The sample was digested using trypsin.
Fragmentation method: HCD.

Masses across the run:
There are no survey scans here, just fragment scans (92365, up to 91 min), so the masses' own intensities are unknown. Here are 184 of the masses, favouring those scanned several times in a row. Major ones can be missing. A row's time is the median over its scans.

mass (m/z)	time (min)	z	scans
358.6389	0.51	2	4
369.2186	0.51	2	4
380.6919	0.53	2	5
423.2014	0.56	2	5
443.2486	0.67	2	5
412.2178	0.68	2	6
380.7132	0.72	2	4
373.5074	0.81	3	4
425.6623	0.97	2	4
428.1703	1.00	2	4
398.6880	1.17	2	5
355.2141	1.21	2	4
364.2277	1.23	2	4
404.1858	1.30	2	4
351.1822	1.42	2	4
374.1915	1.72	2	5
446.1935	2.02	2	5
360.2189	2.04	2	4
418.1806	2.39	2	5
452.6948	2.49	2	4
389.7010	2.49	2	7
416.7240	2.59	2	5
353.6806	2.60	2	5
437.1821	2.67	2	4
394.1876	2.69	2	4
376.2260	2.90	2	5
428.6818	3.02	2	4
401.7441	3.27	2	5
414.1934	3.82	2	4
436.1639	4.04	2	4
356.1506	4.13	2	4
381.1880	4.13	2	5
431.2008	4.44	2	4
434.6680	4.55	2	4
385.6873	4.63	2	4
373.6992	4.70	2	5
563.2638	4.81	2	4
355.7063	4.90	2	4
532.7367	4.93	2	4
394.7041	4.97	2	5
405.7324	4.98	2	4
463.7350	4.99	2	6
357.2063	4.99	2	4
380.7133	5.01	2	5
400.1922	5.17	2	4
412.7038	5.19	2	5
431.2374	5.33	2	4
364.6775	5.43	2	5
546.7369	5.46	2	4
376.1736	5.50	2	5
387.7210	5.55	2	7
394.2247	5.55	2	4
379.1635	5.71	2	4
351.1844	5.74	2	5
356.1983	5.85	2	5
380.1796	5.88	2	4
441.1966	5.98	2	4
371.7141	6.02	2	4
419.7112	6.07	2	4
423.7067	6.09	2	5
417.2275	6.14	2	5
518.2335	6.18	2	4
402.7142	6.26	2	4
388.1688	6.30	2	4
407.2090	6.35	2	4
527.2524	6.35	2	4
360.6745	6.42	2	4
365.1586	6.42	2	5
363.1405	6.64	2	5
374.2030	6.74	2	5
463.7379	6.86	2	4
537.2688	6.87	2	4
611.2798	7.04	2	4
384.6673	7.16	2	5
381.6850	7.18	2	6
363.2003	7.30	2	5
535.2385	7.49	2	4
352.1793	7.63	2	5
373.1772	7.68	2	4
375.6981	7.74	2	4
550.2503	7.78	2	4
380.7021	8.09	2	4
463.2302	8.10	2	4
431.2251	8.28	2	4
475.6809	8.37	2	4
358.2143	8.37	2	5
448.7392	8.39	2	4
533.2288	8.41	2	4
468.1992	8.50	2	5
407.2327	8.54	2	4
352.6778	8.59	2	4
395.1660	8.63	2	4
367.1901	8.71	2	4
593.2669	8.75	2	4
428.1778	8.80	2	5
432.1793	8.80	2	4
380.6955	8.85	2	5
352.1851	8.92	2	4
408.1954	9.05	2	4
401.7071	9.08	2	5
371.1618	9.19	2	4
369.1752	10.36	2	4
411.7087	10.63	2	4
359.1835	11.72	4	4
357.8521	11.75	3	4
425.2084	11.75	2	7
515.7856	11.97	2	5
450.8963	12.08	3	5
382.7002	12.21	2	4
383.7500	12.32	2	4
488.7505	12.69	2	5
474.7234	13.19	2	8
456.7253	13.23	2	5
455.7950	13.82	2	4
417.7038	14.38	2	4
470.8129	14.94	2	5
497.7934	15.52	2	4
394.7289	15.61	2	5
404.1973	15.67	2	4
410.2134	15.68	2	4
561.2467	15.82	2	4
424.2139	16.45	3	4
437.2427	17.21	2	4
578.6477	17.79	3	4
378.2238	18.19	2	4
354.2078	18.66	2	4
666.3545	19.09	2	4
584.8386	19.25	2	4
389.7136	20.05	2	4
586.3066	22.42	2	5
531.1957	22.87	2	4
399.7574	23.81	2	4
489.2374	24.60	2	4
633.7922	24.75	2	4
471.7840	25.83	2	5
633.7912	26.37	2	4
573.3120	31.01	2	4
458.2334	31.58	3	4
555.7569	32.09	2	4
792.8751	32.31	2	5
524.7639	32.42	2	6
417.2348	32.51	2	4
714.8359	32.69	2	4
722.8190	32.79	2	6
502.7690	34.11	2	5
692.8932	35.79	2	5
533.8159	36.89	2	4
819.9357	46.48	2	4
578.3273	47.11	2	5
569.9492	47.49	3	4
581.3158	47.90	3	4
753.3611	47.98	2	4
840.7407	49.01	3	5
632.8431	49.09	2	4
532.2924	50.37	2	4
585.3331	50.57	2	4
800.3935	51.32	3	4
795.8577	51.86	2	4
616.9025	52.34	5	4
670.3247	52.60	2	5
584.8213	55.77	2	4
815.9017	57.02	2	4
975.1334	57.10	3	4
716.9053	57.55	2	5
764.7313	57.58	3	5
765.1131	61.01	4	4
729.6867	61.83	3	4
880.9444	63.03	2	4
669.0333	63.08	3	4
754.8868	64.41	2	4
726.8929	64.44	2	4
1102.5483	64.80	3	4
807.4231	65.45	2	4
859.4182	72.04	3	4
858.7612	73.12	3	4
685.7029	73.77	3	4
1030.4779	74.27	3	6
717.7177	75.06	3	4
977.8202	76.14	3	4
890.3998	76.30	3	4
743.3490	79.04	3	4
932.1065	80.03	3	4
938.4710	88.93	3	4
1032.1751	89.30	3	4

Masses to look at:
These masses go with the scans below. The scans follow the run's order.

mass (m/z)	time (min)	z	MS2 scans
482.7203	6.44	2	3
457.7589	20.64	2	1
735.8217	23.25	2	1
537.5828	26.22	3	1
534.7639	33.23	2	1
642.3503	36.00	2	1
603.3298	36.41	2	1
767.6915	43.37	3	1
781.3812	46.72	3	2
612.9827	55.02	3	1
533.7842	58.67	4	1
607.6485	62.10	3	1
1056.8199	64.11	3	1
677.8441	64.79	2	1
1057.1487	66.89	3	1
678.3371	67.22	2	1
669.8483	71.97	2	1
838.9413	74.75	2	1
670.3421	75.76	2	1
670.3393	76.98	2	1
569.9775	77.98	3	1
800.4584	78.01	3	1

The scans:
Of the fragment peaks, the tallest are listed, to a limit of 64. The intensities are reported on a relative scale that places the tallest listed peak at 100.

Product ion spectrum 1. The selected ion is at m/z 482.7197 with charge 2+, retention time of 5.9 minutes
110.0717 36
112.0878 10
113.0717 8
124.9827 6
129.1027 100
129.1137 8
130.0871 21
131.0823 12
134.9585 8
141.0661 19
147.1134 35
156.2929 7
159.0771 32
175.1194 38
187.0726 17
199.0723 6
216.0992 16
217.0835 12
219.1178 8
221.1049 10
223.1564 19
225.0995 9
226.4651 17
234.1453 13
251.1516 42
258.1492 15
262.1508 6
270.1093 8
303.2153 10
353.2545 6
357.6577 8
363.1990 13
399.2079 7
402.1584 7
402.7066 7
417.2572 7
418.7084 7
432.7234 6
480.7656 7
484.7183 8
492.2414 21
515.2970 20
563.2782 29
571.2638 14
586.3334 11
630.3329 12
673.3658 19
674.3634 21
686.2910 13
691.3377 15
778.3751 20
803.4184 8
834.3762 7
Possible sequences:
  GESQAETSR (0.99)
Peak annotations:
immonium R-NH3	112.09
immonium R	129.11
a2	159.08
y1	175.12
b2	187.07
y2	262.15
y3	363.20
b4	402.16
y4	492.24
y5	563.28
y6	691.34
y7	778.38

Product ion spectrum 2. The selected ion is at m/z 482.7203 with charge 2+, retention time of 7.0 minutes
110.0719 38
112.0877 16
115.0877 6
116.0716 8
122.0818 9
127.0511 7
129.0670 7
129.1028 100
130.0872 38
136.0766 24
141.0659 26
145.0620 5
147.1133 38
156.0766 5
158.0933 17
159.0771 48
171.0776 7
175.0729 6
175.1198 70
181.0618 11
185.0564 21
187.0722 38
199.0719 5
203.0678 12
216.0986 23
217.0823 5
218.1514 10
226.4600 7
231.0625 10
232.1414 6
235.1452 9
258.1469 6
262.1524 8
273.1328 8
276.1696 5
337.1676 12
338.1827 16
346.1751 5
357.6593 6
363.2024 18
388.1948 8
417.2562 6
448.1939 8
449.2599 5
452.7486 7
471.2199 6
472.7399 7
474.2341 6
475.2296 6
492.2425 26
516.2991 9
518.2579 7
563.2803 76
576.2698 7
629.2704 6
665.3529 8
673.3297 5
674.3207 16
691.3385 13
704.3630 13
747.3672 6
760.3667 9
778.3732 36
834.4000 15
Same precursor as scan 1. The peaks in common include scan 1's b2, y1, y2, y3, y4, y5, y6 and y7.
Possible sequences:
  GESQAETSR (0.99)
Peak annotations:
immonium R-NH3	112.09
y1-NH3	158.09
a2	159.08
y1	175.12
b2	187.07
int(ES-H2O)	199.07
int(SQ)	216.10
int(ES)	217.08
y2	262.15
y6-H2O++	337.17
y6++	346.18
y3	363.20
y4-H2O	474.23
y4	492.24
y5	563.28
y6-H2O	673.33
y6	691.34
y7-H2O	760.37
y7	778.37

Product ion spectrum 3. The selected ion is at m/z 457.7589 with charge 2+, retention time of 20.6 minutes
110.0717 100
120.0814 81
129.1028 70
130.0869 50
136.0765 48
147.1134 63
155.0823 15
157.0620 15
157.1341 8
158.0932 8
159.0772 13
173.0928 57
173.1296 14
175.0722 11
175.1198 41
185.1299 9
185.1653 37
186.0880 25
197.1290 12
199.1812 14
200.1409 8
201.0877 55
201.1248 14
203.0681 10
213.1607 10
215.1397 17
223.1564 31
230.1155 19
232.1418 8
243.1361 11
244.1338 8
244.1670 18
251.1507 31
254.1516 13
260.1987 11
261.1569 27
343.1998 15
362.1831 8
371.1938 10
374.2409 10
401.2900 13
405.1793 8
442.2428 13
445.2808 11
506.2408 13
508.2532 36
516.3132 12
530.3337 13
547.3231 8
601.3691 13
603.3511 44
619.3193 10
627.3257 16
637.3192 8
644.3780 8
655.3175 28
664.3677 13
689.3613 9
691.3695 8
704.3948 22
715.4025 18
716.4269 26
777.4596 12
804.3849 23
Possible sequences:
  HLEQFIK (0.95)
Peak annotations:
immonium H	110.07
immonium F	120.08
y1-H2O	129.10
y1-NH3	130.09
y1	147.11
a2	223.16
b2	251.15
y2	260.20
b3-H2O	362.18
int(LEQ)	371.19
int(EQF)	405.18
b4	508.25
a5	627.33
b5-H2O	637.32
b5	655.32
y5	664.37
y6	777.46

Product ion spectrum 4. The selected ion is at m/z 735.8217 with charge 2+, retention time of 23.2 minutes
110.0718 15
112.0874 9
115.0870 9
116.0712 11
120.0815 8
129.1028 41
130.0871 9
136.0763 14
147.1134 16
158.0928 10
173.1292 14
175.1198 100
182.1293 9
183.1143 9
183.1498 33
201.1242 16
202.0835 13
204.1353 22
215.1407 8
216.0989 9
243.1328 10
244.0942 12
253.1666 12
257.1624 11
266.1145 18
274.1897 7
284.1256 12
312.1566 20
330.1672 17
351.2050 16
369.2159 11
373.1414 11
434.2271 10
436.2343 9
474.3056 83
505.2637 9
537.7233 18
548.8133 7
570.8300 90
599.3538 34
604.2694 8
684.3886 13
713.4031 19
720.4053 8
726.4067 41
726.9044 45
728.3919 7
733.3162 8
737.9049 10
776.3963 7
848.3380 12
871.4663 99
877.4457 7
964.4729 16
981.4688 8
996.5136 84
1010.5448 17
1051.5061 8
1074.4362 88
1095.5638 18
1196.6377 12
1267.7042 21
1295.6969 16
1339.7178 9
Possible sequences:
  EGPIPEDEGGEGER (0.90)
Peak annotations:
immonium R-NH3	112.09
y1-NH3	158.09
y1	175.12
b3-H2O	266.11
b3	284.13
y10++	537.72
y6	604.27
y7	733.32
y8	848.34
y10	1074.44

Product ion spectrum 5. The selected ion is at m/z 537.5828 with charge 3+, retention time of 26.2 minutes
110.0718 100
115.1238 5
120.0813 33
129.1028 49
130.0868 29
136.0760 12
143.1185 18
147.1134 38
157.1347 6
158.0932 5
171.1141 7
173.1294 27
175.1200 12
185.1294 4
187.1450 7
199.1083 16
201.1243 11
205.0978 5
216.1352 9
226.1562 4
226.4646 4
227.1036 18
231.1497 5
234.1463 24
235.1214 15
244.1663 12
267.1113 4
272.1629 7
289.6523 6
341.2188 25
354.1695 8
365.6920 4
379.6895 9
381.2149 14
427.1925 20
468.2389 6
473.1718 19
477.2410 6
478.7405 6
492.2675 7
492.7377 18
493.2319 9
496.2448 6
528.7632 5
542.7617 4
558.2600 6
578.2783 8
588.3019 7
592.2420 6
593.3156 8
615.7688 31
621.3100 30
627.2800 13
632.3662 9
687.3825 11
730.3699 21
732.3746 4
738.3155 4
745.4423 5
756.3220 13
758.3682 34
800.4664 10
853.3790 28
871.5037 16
Possible sequences:
  K[Methyl]FMAEHPEMDFSK (0.80)
  KFMAE[Methyl]HPEMDFSK (0.05)
Peak annotations (first sequence):
immonium H	110.07
a1	115.12
immonium F	120.08
y1-H2O	129.10
y1-NH3	130.09
y1	147.11
int(PE-CO)	199.11
y2-H2O	216.14
int(PE)	227.10
y2	234.15
int(HP)	235.12
int(EH)	267.11
b6++	379.69
y3	381.21
y7++	427.19
int(PEMD)	473.17
b4	492.27
b8++	492.74
y4	496.24
b9++	558.26
a5	593.32
b10++	615.77
b5	621.31
y5	627.28
a6	730.37
y6-H2O	738.32
y6	756.32
b6	758.37
y7	853.38

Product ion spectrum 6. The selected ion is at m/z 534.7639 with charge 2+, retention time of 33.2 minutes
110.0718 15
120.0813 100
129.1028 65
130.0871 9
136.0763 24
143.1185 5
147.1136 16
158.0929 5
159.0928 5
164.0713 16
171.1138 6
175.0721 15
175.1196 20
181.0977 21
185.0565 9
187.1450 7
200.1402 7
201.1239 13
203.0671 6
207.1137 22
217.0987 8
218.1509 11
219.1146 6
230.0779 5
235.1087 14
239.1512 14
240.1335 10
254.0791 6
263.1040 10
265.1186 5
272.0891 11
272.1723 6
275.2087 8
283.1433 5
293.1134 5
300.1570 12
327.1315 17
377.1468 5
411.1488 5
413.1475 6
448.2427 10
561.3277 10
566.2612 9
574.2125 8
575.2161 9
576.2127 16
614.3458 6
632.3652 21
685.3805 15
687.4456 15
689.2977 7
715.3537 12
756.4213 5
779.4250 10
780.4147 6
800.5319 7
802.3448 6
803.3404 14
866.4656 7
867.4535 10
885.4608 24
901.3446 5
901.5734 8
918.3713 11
Possible sequences:
  DSSFALTEAK (0.99)
Peak annotations:
immonium F	120.08
y1-H2O	129.10
y1-NH3	130.09
y1	147.11
a2	175.07
b2-H2O	185.06
y2-H2O	200.14
y2-NH3	201.12
b2	203.07
y2	218.15
b3-H2O	272.09
y4	448.24
y5	561.33
y6	632.37
y8	866.47

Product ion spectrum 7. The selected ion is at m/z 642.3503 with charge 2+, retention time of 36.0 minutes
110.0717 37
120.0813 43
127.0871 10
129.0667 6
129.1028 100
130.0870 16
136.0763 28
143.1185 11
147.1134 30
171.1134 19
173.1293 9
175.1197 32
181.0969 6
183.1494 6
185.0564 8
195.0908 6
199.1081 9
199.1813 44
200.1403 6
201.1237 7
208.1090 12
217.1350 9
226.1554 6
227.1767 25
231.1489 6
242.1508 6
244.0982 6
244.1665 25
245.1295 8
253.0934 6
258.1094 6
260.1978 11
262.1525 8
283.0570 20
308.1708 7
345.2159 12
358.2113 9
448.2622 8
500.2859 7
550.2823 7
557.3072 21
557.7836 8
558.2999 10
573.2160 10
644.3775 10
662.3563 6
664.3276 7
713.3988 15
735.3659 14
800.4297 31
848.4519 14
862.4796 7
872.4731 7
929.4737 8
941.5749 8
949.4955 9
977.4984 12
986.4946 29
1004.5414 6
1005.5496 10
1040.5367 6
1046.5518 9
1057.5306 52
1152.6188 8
Possible sequences:
  LLAGESGVGPIDR (0.99)
Peak annotations:
y1	175.12
a2	199.18
b2	227.18
int(LAG)	242.15
int(AGE)	258.11
y4	500.29
y5	557.31
y7	713.40
y8	800.43
y9	929.47
y10	986.49
y11	1057.53

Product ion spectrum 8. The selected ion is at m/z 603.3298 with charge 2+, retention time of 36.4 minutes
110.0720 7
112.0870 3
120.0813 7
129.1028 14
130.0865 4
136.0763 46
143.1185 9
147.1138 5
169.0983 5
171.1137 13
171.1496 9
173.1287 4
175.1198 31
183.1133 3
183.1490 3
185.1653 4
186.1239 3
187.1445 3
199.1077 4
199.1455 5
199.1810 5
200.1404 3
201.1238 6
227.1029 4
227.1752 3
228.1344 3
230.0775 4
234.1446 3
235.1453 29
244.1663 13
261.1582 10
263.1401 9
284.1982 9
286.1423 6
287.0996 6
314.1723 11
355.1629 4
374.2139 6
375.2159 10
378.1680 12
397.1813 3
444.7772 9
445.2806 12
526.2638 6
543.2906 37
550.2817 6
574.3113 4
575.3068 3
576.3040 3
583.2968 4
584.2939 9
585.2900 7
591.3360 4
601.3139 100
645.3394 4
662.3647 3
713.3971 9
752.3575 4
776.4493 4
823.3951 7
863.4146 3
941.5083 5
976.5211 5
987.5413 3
Possible sequences:
  VALVAGYGDVGKG (0.65)
Peak annotations:
immonium Y	136.08
a2	143.12
b2	171.11
y2-H2O	186.12
y3	261.16
b3	284.20
b8-H2O	713.40
y8	752.36
y9	823.40

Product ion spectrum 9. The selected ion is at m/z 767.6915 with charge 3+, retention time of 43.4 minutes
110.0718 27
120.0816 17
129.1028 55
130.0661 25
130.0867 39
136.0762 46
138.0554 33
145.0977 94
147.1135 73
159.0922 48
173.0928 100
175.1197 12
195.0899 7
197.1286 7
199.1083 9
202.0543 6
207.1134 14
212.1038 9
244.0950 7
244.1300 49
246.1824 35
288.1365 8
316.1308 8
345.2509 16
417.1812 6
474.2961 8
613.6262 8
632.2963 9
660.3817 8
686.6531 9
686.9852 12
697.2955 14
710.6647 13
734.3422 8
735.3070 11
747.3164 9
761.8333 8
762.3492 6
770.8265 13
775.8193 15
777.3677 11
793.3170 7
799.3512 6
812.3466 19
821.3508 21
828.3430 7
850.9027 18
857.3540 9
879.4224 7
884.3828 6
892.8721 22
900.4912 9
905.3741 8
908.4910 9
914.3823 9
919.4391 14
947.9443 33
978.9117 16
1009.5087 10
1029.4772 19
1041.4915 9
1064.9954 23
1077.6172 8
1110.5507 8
Possible sequences:
  TAAYGHFGRDDSDFTWEVVK (0.90)
Peak annotations:
immonium H	110.07
immonium F	120.08
y1-H2O	129.10
y1-NH3	130.09
immonium Y	136.08
a2	145.10
y1	147.11
immonium W	159.09
b2	173.09
int(GH)	195.09
b3	244.13
y2	246.18
int(TW)	288.14
int(WE)	316.13
y3	345.25
int(TWE)	417.18
y4	474.30
y17+++	686.65
y17+++ isotope	686.99
b13++	697.30
b14++	770.83
y13++	777.37
b15-H2O++	812.35
b15++	821.35
y14++	850.90
y7	908.49
y15++	919.44
y16++	947.94
b17++	978.91
y17++	1029.48
y18++	1065.00
y9	1110.55

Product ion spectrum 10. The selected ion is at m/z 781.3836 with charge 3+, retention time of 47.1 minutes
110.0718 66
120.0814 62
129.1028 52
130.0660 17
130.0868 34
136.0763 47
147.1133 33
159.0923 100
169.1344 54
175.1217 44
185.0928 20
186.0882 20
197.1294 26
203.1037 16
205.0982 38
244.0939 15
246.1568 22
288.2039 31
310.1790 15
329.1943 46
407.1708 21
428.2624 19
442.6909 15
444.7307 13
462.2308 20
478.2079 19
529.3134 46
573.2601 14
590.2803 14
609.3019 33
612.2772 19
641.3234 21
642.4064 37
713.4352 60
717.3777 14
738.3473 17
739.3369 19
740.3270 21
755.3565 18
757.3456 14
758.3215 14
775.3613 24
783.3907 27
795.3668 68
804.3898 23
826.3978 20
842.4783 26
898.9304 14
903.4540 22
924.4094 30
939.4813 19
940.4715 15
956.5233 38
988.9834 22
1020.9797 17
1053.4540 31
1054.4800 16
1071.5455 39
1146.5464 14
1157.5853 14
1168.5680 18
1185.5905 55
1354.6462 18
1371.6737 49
Possible sequences:
  TTTTNAGQPVWNDNEALTVGPR (0.99)
Peak annotations:
immonium W	159.09
y1	175.12
b2-H2O	185.09
b2	203.10
y3	329.19
y4	428.26
y5	529.31
b6-NH3	573.26
b6	590.28
int(PVWND)	612.28
y7	713.44
b8-H2O	757.35
b8	775.36
y8	842.48
y17-H2O++	903.45
y9	956.52
y10	1071.55
y11-NH3	1168.57
y11	1185.59
y12-NH3	1354.65
y12	1371.67
Likely also present: FGVPM[Oxidation]GYGGPHAAFLATSQEYK, 3+, precursor 782.04. Ions: y1 147.11, b2 205.10, y2 310.18, y6 755.36, y7 826.40, y8 939.48, y10 1157.59

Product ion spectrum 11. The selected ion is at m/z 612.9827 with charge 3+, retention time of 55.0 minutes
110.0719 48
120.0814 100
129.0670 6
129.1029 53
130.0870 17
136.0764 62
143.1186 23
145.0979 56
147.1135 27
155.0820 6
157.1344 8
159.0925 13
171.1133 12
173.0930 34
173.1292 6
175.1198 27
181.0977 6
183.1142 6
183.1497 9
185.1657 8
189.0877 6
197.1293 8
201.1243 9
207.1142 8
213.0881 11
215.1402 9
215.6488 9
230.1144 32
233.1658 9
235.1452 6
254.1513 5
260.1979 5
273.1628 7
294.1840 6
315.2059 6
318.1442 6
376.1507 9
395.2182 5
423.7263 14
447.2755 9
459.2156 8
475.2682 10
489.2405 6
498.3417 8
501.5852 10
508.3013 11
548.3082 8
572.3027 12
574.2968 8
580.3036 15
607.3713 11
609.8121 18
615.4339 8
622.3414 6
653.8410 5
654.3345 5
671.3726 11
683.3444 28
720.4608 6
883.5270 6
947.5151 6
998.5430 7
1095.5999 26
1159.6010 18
Possible sequences:
  TAGLTSFPDYLVLHM[Oxidation]R (0.99)
Peak annotations:
immonium H	110.07
immonium F	120.08
int(AG)	129.07
immonium Y	136.08
int(GL-CO)	143.12
a2	145.10
b2-H2O	155.08
int(GL)	171.11
b2	173.09
y1	175.12
int(TS)	189.09
int(LT-H2O)	197.13
int(PD)	213.09
int(LT)	215.14
b3	230.11
int(PDY)	376.15
y3-CH4SO	395.22
y3	459.22
int(PDYL)	489.24
y4-CH4SO	508.30
y9-CH4SO++	548.31
y4	572.30
y9++	580.30
y5-CH4SO	607.37
y10++	653.84
y5	671.37
y6-CH4SO	720.46
y7	947.52
y8-CH4SO	998.54
y9-CH4SO	1095.60
y9	1159.60

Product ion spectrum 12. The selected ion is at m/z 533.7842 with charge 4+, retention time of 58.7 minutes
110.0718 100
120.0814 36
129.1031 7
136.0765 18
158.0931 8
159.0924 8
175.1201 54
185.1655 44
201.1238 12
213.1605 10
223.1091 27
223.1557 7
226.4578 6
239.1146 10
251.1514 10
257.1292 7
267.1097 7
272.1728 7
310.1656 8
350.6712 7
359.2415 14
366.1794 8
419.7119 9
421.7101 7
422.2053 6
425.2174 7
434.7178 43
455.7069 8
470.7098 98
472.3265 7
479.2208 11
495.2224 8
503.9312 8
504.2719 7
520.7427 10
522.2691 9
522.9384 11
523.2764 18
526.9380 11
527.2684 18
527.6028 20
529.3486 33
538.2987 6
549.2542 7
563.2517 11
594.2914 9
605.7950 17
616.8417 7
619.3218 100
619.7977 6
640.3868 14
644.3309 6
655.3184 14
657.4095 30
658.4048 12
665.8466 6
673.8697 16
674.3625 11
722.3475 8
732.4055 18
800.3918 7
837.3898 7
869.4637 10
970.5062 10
Possible sequences:
  LVDIHEVQDITHLPFAER (0.90)
Peak annotations:
immonium H	110.07
immonium F	120.08
y1-NH3	158.09
y1	175.12
a2	185.17
b2	213.16
y5++	310.17
int(DIH)	366.18
int(DIHE)	495.22
y4	522.27
y5	619.32
y6	732.41
y7	869.46
y8	970.51

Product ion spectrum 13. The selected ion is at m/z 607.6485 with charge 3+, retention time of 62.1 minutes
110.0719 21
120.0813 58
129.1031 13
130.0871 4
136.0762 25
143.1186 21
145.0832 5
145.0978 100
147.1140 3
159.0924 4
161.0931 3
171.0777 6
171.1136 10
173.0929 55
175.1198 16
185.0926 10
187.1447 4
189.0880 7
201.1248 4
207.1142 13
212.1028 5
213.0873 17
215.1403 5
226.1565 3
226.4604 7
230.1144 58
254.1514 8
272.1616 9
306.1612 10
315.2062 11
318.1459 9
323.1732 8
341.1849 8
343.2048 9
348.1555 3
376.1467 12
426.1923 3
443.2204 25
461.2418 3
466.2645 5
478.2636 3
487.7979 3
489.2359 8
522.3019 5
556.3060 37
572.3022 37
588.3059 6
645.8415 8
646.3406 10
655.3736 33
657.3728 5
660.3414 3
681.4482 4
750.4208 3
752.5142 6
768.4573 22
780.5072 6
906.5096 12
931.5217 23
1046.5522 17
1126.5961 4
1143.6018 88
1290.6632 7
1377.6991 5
Compared with scan 11, the neutral mass is about 16.00 Da lighter. The peaks in common include scan 11's b2, b3 and y1. Moved by the same mass: scan 11's y3 to 443.22, y4 to 556.31, y5 to 655.37, y7 to 931.52, y9 to 1143.60.
Possible sequences:
  TAGLTSFPDYLVLHMR (0.99)
Peak annotations:
immonium H	110.07
immonium F	120.08
immonium Y	136.08
int(GL-CO)	143.12
a2	145.10
int(TS-CO)	161.09
int(TS-H2O)	171.08
int(GL)	171.11
b2	173.09
y1	175.12
int(PD-CO)	185.09
int(LT-CO)	187.14
int(TS)	189.09
b3-H2O	212.10
int(PD)	213.09
int(LT)	215.14
b3	230.11
int(GLT-H2O)	254.15
int(GLT)	272.16
y2	306.16
y3-NH3	426.19
y3	443.22
y7++	466.26
int(PDYL)	489.24
y4	556.31
y9++	572.30
int(PDYLV)	588.31
y10++	645.84
y10++ isotope	646.34
y5	655.37
b7-H2O	660.34
y6	768.46
y7	931.52
y8	1046.55
y9	1143.60
y10	1290.66
y11	1377.70

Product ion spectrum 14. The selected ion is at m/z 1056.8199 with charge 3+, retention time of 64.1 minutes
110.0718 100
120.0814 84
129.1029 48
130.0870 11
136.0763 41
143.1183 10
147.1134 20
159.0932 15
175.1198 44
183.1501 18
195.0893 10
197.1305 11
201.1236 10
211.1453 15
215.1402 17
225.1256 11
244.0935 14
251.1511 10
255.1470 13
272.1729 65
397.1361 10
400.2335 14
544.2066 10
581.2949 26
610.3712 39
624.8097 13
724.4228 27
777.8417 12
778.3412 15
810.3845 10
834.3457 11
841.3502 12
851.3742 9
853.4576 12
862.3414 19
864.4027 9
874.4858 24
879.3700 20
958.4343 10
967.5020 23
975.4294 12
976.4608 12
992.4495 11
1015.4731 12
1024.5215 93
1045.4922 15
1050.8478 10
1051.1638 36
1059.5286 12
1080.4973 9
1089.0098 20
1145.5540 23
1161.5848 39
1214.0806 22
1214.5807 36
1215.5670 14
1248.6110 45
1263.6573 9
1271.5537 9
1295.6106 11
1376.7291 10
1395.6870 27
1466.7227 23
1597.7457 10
Possible sequences:
  QDSTFYHLFNGNFMAFSHGNENPLQPR (0.99)
Peak annotations:
immonium H	110.07
immonium F	120.08
immonium Y	136.08
y1	175.12
int(PL-CO)	183.15
int(HG)	195.09
int(PL)	211.15
b2	244.09
int(HL)	251.15
y2-NH3	255.15
y2	272.17
y3	400.23
y10++	581.29
y5	610.37
y11++	624.81
y6	724.42
b13-NH3++	777.84
b13-NH3++ isotope	778.34
a7	851.37
y7	853.46
b7-NH3	862.34
y15-NH3++	864.40
b7	879.37
y8	967.50
b8-NH3	975.43
b8	992.45
y18++	1015.47
y9	1024.52
y19-NH3++	1080.50
y19++	1089.01
y20++	1145.55
y10	1161.58
y21++	1214.08
y21++ isotope	1214.58
y11	1248.61
y22++	1295.61
y12	1395.69
y13	1466.72
y14	1597.75

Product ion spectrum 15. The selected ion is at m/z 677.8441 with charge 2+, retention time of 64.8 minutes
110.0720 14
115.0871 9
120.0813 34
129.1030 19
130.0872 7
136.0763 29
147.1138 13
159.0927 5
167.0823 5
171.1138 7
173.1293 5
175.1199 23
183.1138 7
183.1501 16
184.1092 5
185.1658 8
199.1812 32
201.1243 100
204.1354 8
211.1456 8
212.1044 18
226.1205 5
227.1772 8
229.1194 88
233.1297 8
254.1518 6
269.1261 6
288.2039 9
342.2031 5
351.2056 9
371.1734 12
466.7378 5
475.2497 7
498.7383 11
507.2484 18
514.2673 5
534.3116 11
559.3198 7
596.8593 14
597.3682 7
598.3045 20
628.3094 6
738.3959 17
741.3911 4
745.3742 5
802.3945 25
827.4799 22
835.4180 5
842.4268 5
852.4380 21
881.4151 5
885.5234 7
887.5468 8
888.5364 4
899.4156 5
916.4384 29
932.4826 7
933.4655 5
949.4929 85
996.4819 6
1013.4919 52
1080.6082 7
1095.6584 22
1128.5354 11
Possible sequences:
  DLIPNGFYM[Oxidation]LR (0.99)
Peak annotations:
immonium F	120.08
immonium Y	136.08
y1	175.12
int(IP-CO)	183.15
int(PN-CO)	184.11
int(LI-CO)	199.18
a2	201.12
int(IP)	211.15
int(PN)	212.10
int(LI)	227.18
b2	229.12
int(PNG)	269.13
y2	288.20
b3	342.20
y8-CH4SO++	475.25
y8-NH3++	498.74
y8++	507.25
y4	598.30
y6-CH4SO	738.40
y5	745.37
y6	802.39
y7-CH4SO	852.44
y7-NH3	899.42
y7	916.44
y8-CH4SO	949.49
y8	1013.49

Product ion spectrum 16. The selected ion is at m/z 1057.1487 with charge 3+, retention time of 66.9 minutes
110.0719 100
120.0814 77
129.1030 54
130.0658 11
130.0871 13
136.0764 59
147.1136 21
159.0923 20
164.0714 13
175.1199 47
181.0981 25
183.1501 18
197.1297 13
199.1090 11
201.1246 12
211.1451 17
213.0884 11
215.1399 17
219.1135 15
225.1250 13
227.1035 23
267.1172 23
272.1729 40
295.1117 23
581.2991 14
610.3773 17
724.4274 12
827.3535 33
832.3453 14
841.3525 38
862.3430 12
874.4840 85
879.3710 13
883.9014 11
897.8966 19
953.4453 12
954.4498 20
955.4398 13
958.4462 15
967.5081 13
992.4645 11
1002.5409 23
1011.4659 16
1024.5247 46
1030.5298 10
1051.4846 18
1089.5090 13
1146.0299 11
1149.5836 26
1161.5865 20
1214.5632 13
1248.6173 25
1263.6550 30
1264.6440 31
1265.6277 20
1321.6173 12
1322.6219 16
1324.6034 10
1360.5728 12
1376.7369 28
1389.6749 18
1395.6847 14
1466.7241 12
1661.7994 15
Compared with scan 14, the neutral mass is about 0.99 Da heavier. Recurring here: that scan's y6, y8, y9, y10, y10++, y11, y12 and y13. Moved by the same mass, divided by the ion's charge: scan 14's y19++ to 1089.51, y20++ to 1146.03, y21++ to 1214.56.
Possible sequences:
  QDSTFYHLFN[Deamidated]GNFMAFSHGNENPLQPR (0.90)
Peak annotations:
immonium H	110.07
immonium F	120.08
immonium Y	136.08
y1	175.12
int(PL-CO)	183.15
int(PL)	211.15
int(AF)	219.11
y2	272.17
y10++	581.30
y5	610.38
y6	724.43
b7-NH3	862.34
b7	879.37
y17++	958.45
y8	967.51
b8	992.46
y9	1024.52
precursor-NH3+++	1051.48
y19++	1089.51
y20++	1146.03
y10	1161.59
y21++	1214.56
y11	1248.62
y12	1395.68
y13	1466.72

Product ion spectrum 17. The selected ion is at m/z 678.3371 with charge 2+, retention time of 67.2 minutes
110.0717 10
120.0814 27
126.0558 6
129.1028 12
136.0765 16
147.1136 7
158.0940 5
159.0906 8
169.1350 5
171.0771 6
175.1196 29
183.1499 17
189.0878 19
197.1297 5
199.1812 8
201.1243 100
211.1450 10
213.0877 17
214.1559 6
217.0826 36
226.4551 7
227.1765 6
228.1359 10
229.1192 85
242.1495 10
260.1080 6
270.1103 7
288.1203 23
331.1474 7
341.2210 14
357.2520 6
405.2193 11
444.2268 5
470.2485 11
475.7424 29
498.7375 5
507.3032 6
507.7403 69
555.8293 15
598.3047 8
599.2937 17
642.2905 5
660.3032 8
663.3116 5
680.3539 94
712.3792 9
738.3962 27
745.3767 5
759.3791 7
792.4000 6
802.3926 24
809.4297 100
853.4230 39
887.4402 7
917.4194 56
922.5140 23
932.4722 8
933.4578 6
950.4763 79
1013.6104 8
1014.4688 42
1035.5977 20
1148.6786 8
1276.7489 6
Against scan 15, the neutral mass is about 0.99 Da heavier. Shared peaks include that scan's b2, y1, y4, y5 and y6. Shifted by that mass, divided by the ion's charge: that scan's y7 to 917.42, y8 to 1014.47, y8++ to 507.74.
Possible sequences:
  DLIPN[Deamidated]GFYM[Oxidation]LR (0.99)
Peak annotations:
immonium F	120.08
immonium Y	136.08
y1-NH3	158.09
y1	175.12
a2	201.12
b2	229.12
int(PN[Deamidated]G)	270.11
y8-CH4SO++	475.74
y8++	507.74
y4	598.30
y6-CH4SO	738.40
y5	745.38
y6	802.39
y7-CH4SO	853.42
y7	917.42
y8-CH4SO	950.48
y8	1014.47

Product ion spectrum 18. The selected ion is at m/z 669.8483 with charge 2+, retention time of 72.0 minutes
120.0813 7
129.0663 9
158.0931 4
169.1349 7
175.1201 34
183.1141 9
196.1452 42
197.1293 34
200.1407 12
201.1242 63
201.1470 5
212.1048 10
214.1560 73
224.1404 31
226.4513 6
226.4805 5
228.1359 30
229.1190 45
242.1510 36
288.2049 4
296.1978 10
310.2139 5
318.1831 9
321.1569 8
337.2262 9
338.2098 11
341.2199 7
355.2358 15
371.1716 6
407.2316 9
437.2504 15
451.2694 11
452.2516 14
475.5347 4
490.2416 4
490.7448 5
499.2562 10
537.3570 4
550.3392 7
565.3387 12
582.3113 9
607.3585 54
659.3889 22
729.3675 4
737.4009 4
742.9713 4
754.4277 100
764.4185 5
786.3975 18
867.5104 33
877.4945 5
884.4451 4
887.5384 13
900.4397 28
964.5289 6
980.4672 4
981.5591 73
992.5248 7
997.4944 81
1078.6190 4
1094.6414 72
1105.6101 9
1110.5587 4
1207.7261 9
Compared with scan 15, the neutral mass is about 15.99 Da lighter. Shared peaks include scan 15's b2, y1 and y2. Moved by the same mass: that scan's y4 to 582.31, y5 to 729.37, y6 to 786.40, y7 to 900.44, y8 to 997.49.
Possible sequences:
  DLIPNGFYMLR (0.98)
Peak annotations:
immonium F	120.08
y1-NH3	158.09
y1	175.12
a2	201.12
b2	229.12
y2	288.20
y8-NH3++	490.74
y8++	499.26
y4	582.31
y5	729.37
y6	786.40
y7	900.44
y8-NH3	980.47
y8	997.49
y9	1110.56
Likely also present: QLLNIFGIVYR, 2+, precursor 668.39. Ions: b2 242.15, b3 355.24, y3 437.25, y4 550.34, y5 607.36, y6 754.43, y7 867.51, y8 981.56, y9 1094.64, y10 1207.73

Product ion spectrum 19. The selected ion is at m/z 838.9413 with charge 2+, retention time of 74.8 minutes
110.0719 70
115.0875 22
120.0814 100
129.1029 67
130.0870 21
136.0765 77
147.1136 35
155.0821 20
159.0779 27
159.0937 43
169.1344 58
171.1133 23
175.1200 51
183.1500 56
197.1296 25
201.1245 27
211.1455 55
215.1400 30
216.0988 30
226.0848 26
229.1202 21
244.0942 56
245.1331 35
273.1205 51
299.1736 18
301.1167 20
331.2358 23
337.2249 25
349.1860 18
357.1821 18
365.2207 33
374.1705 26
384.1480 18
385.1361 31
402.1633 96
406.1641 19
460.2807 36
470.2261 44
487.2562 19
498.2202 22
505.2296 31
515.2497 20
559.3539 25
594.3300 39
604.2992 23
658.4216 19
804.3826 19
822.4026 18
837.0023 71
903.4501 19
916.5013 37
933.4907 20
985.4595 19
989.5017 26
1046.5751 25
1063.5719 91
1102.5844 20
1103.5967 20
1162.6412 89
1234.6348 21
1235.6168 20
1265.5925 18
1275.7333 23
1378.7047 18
Possible sequences:
  TGNEIVFEEVVEALK (0.99)
Peak annotations:
immonium F	120.08
y1-H2O	129.10
y1-NH3	130.09
y1	147.11
b2	159.08
b3	273.12
int(GNE)	301.12
y3	331.24
a4	374.17
b4-H2O	384.15
b4-NH3	385.14
b4	402.16
int(FEE)	406.16
y4	460.28
a5	487.26
b5-NH3	498.22
int(VFEE)	505.23
b5	515.25
y5	559.35
y6	658.42
y8	916.50
y9	1063.57
y10	1162.64
y11	1275.73

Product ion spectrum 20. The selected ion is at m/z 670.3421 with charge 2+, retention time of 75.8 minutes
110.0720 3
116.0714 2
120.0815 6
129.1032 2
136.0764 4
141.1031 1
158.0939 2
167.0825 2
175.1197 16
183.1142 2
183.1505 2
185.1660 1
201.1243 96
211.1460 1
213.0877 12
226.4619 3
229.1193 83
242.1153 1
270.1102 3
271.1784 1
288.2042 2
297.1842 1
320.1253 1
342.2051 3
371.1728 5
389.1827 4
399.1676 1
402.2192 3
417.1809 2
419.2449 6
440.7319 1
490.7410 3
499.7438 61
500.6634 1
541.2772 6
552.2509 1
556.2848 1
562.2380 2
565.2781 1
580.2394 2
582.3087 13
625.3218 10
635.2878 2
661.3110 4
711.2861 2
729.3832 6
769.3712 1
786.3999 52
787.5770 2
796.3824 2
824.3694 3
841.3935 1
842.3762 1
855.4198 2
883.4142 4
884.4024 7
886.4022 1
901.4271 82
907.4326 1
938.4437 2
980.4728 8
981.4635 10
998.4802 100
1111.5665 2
Against scan 18, the neutral mass is about 0.99 Da heavier. Shared peaks include that scan's b2, y1, y2, y4, y5 and y6. Moved by the same mass, divided by the ion's charge: scan 18's y7 to 901.43, y8 to 998.48, y8++ to 499.74, y9 to 1111.57.
Possible sequences:
  DLIPN[Deamidated]GFYMLR (0.99)
Peak annotations:
immonium F	120.08
immonium Y	136.08
y1-NH3	158.09
y1	175.12
int(IP-CO)	183.15
a2	201.12
int(IP)	211.15
int(PN[Deamidated])	213.09
b2	229.12
int(PN[Deamidated]G)	270.11
y2-NH3	271.18
y2	288.20
int(N[Deamidated]GF)	320.13
b3	342.21
y3-NH3	402.22
int(PN[Deamidated]GF)	417.18
y3	419.24
y8++	499.74
y9++	556.28
y4-NH3	565.28
int(PN[Deamidated]GFY)	580.24
y4	582.31
int(PN[Deamidated]GFYM)	711.29
y5	729.38
y6-NH3	769.37
y6	786.40
y7-NH3	884.40
y7	901.43
y8	998.48
y9	1111.57

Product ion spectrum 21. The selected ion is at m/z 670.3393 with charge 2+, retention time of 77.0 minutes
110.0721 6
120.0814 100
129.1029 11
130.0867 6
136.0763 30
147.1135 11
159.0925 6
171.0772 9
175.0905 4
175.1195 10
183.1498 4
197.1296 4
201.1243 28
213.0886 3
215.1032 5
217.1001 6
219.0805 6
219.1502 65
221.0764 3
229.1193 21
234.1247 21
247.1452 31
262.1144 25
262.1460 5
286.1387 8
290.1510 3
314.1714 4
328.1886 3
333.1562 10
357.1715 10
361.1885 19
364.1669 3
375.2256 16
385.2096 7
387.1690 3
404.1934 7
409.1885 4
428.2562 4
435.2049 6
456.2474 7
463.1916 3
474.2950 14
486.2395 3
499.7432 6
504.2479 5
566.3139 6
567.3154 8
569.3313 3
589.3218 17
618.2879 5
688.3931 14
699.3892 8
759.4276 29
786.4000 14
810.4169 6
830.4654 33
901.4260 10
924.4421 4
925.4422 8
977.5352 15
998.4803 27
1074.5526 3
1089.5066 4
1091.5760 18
Same precursor as scan 20. Shared peaks include that scan's b2, y1, y6, y7, y8 and y8++.
Possible sequences:
  DLIPN[Deamidated]GFYMLR (0.75)
Peak annotations:
immonium F	120.08
immonium Y	136.08
y1	175.12
a2	201.12
b2	229.12
y8++	499.74
y6	786.40
y7	901.43
y8	998.48

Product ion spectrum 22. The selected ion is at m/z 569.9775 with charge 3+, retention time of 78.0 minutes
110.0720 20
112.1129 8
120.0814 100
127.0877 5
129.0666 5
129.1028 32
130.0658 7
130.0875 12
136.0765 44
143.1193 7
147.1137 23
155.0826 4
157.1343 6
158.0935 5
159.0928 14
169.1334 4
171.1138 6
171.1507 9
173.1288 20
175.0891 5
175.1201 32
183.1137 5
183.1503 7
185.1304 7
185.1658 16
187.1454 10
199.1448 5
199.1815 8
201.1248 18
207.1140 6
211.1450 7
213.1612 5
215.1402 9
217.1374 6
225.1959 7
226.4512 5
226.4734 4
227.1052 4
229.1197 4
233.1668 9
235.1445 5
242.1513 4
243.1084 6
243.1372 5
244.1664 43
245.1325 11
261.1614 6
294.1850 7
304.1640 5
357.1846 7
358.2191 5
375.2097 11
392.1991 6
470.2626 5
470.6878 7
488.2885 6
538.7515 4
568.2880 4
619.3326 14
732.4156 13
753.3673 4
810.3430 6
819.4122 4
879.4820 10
Possible sequences:
  LSLSSVNQFIMLMPK (0.99)
Peak annotations:
immonium F	120.08
y1-H2O	129.10
y1-NH3	130.09
y1	147.11
a2	173.13
b2-H2O	183.11
b2	201.12
y2	244.17
int(IML)	358.22
y3	375.21
int(FIM)	392.20
b5-H2O	470.26
y4	488.29
y5	619.33
y6	732.42
y7	879.48

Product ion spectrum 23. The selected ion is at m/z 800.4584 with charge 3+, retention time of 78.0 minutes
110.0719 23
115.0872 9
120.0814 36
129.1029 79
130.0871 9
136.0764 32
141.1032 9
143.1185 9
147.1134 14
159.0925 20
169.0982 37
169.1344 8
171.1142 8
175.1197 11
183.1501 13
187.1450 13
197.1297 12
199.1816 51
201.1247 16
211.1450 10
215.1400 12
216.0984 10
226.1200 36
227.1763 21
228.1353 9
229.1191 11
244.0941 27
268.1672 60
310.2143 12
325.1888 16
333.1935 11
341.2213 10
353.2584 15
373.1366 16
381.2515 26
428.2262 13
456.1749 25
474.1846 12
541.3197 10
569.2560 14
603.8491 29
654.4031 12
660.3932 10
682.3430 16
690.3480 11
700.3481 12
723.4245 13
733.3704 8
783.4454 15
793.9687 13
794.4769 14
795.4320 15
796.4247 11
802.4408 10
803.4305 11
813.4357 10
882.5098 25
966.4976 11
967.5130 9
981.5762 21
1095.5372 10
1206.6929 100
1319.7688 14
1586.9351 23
Possible sequences:
  LINEETIPAVLPQVVELLGHSK (0.99)
Peak annotations:
immonium H	110.07
y1-H2O	129.10
y1-NH3	130.09
y1	147.11
a2	199.18
b2	227.18
int(PAV)	268.17
int(VLP)	310.21
int(PQV)	325.19
b3	341.22
int(NEE)	373.14
int(IPAV)	381.25
y4	428.23
int(NEET)	474.18
y5	541.32
y11++	603.85
y6	654.40
y12++	660.39
b6-H2O	682.34
b6	700.35
y7	783.45
y15++	793.97
y15++ isotope	794.48
b7-H2O	795.43
b7-NH3	796.42
b7	813.44
y8	882.51
y9	981.58
y11	1206.69
y12	1319.77
y15	1586.94

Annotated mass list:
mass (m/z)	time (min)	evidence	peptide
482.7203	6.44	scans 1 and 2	GESQAETSR
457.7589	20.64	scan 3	HLEQFIK
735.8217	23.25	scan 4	EGPIPEDEGGEGER
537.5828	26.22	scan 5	K[Methyl]FMAEHPEMDFSK (site uncertain)
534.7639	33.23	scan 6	DSSFALTEAK
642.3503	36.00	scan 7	LLAGESGVGPIDR
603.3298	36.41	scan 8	VALVAGYGDVGKG (uncertain)
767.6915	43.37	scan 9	TAAYGHFGRDDSDFTWEVVK
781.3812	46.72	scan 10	TTTTNAGQPVWNDNEALTVGPR
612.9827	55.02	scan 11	TAGLTSFPDYLVLHM[Oxidation]R
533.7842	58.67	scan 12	LVDIHEVQDITHLPFAER
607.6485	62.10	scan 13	TAGLTSFPDYLVLHMR
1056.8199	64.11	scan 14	QDSTFYHLFNGNFMAFSHGNENPLQPR
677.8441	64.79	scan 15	DLIPNGFYM[Oxidation]LR
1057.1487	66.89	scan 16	QDSTFYHLFN[Deamidated]GNFMAFSHGNENPLQPR
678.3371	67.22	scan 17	DLIPN[Deamidated]GFYM[Oxidation]LR
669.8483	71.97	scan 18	DLIPNGFYMLR
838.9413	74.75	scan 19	TGNEIVFEEVVEALK
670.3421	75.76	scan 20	DLIPN[Deamidated]GFYMLR
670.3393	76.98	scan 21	DLIPN[Deamidated]GFYMLR (uncertain)
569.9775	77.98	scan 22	LSLSSVNQFIMLMPK
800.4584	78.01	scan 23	LINEETIPAVLPQVVELLGHSK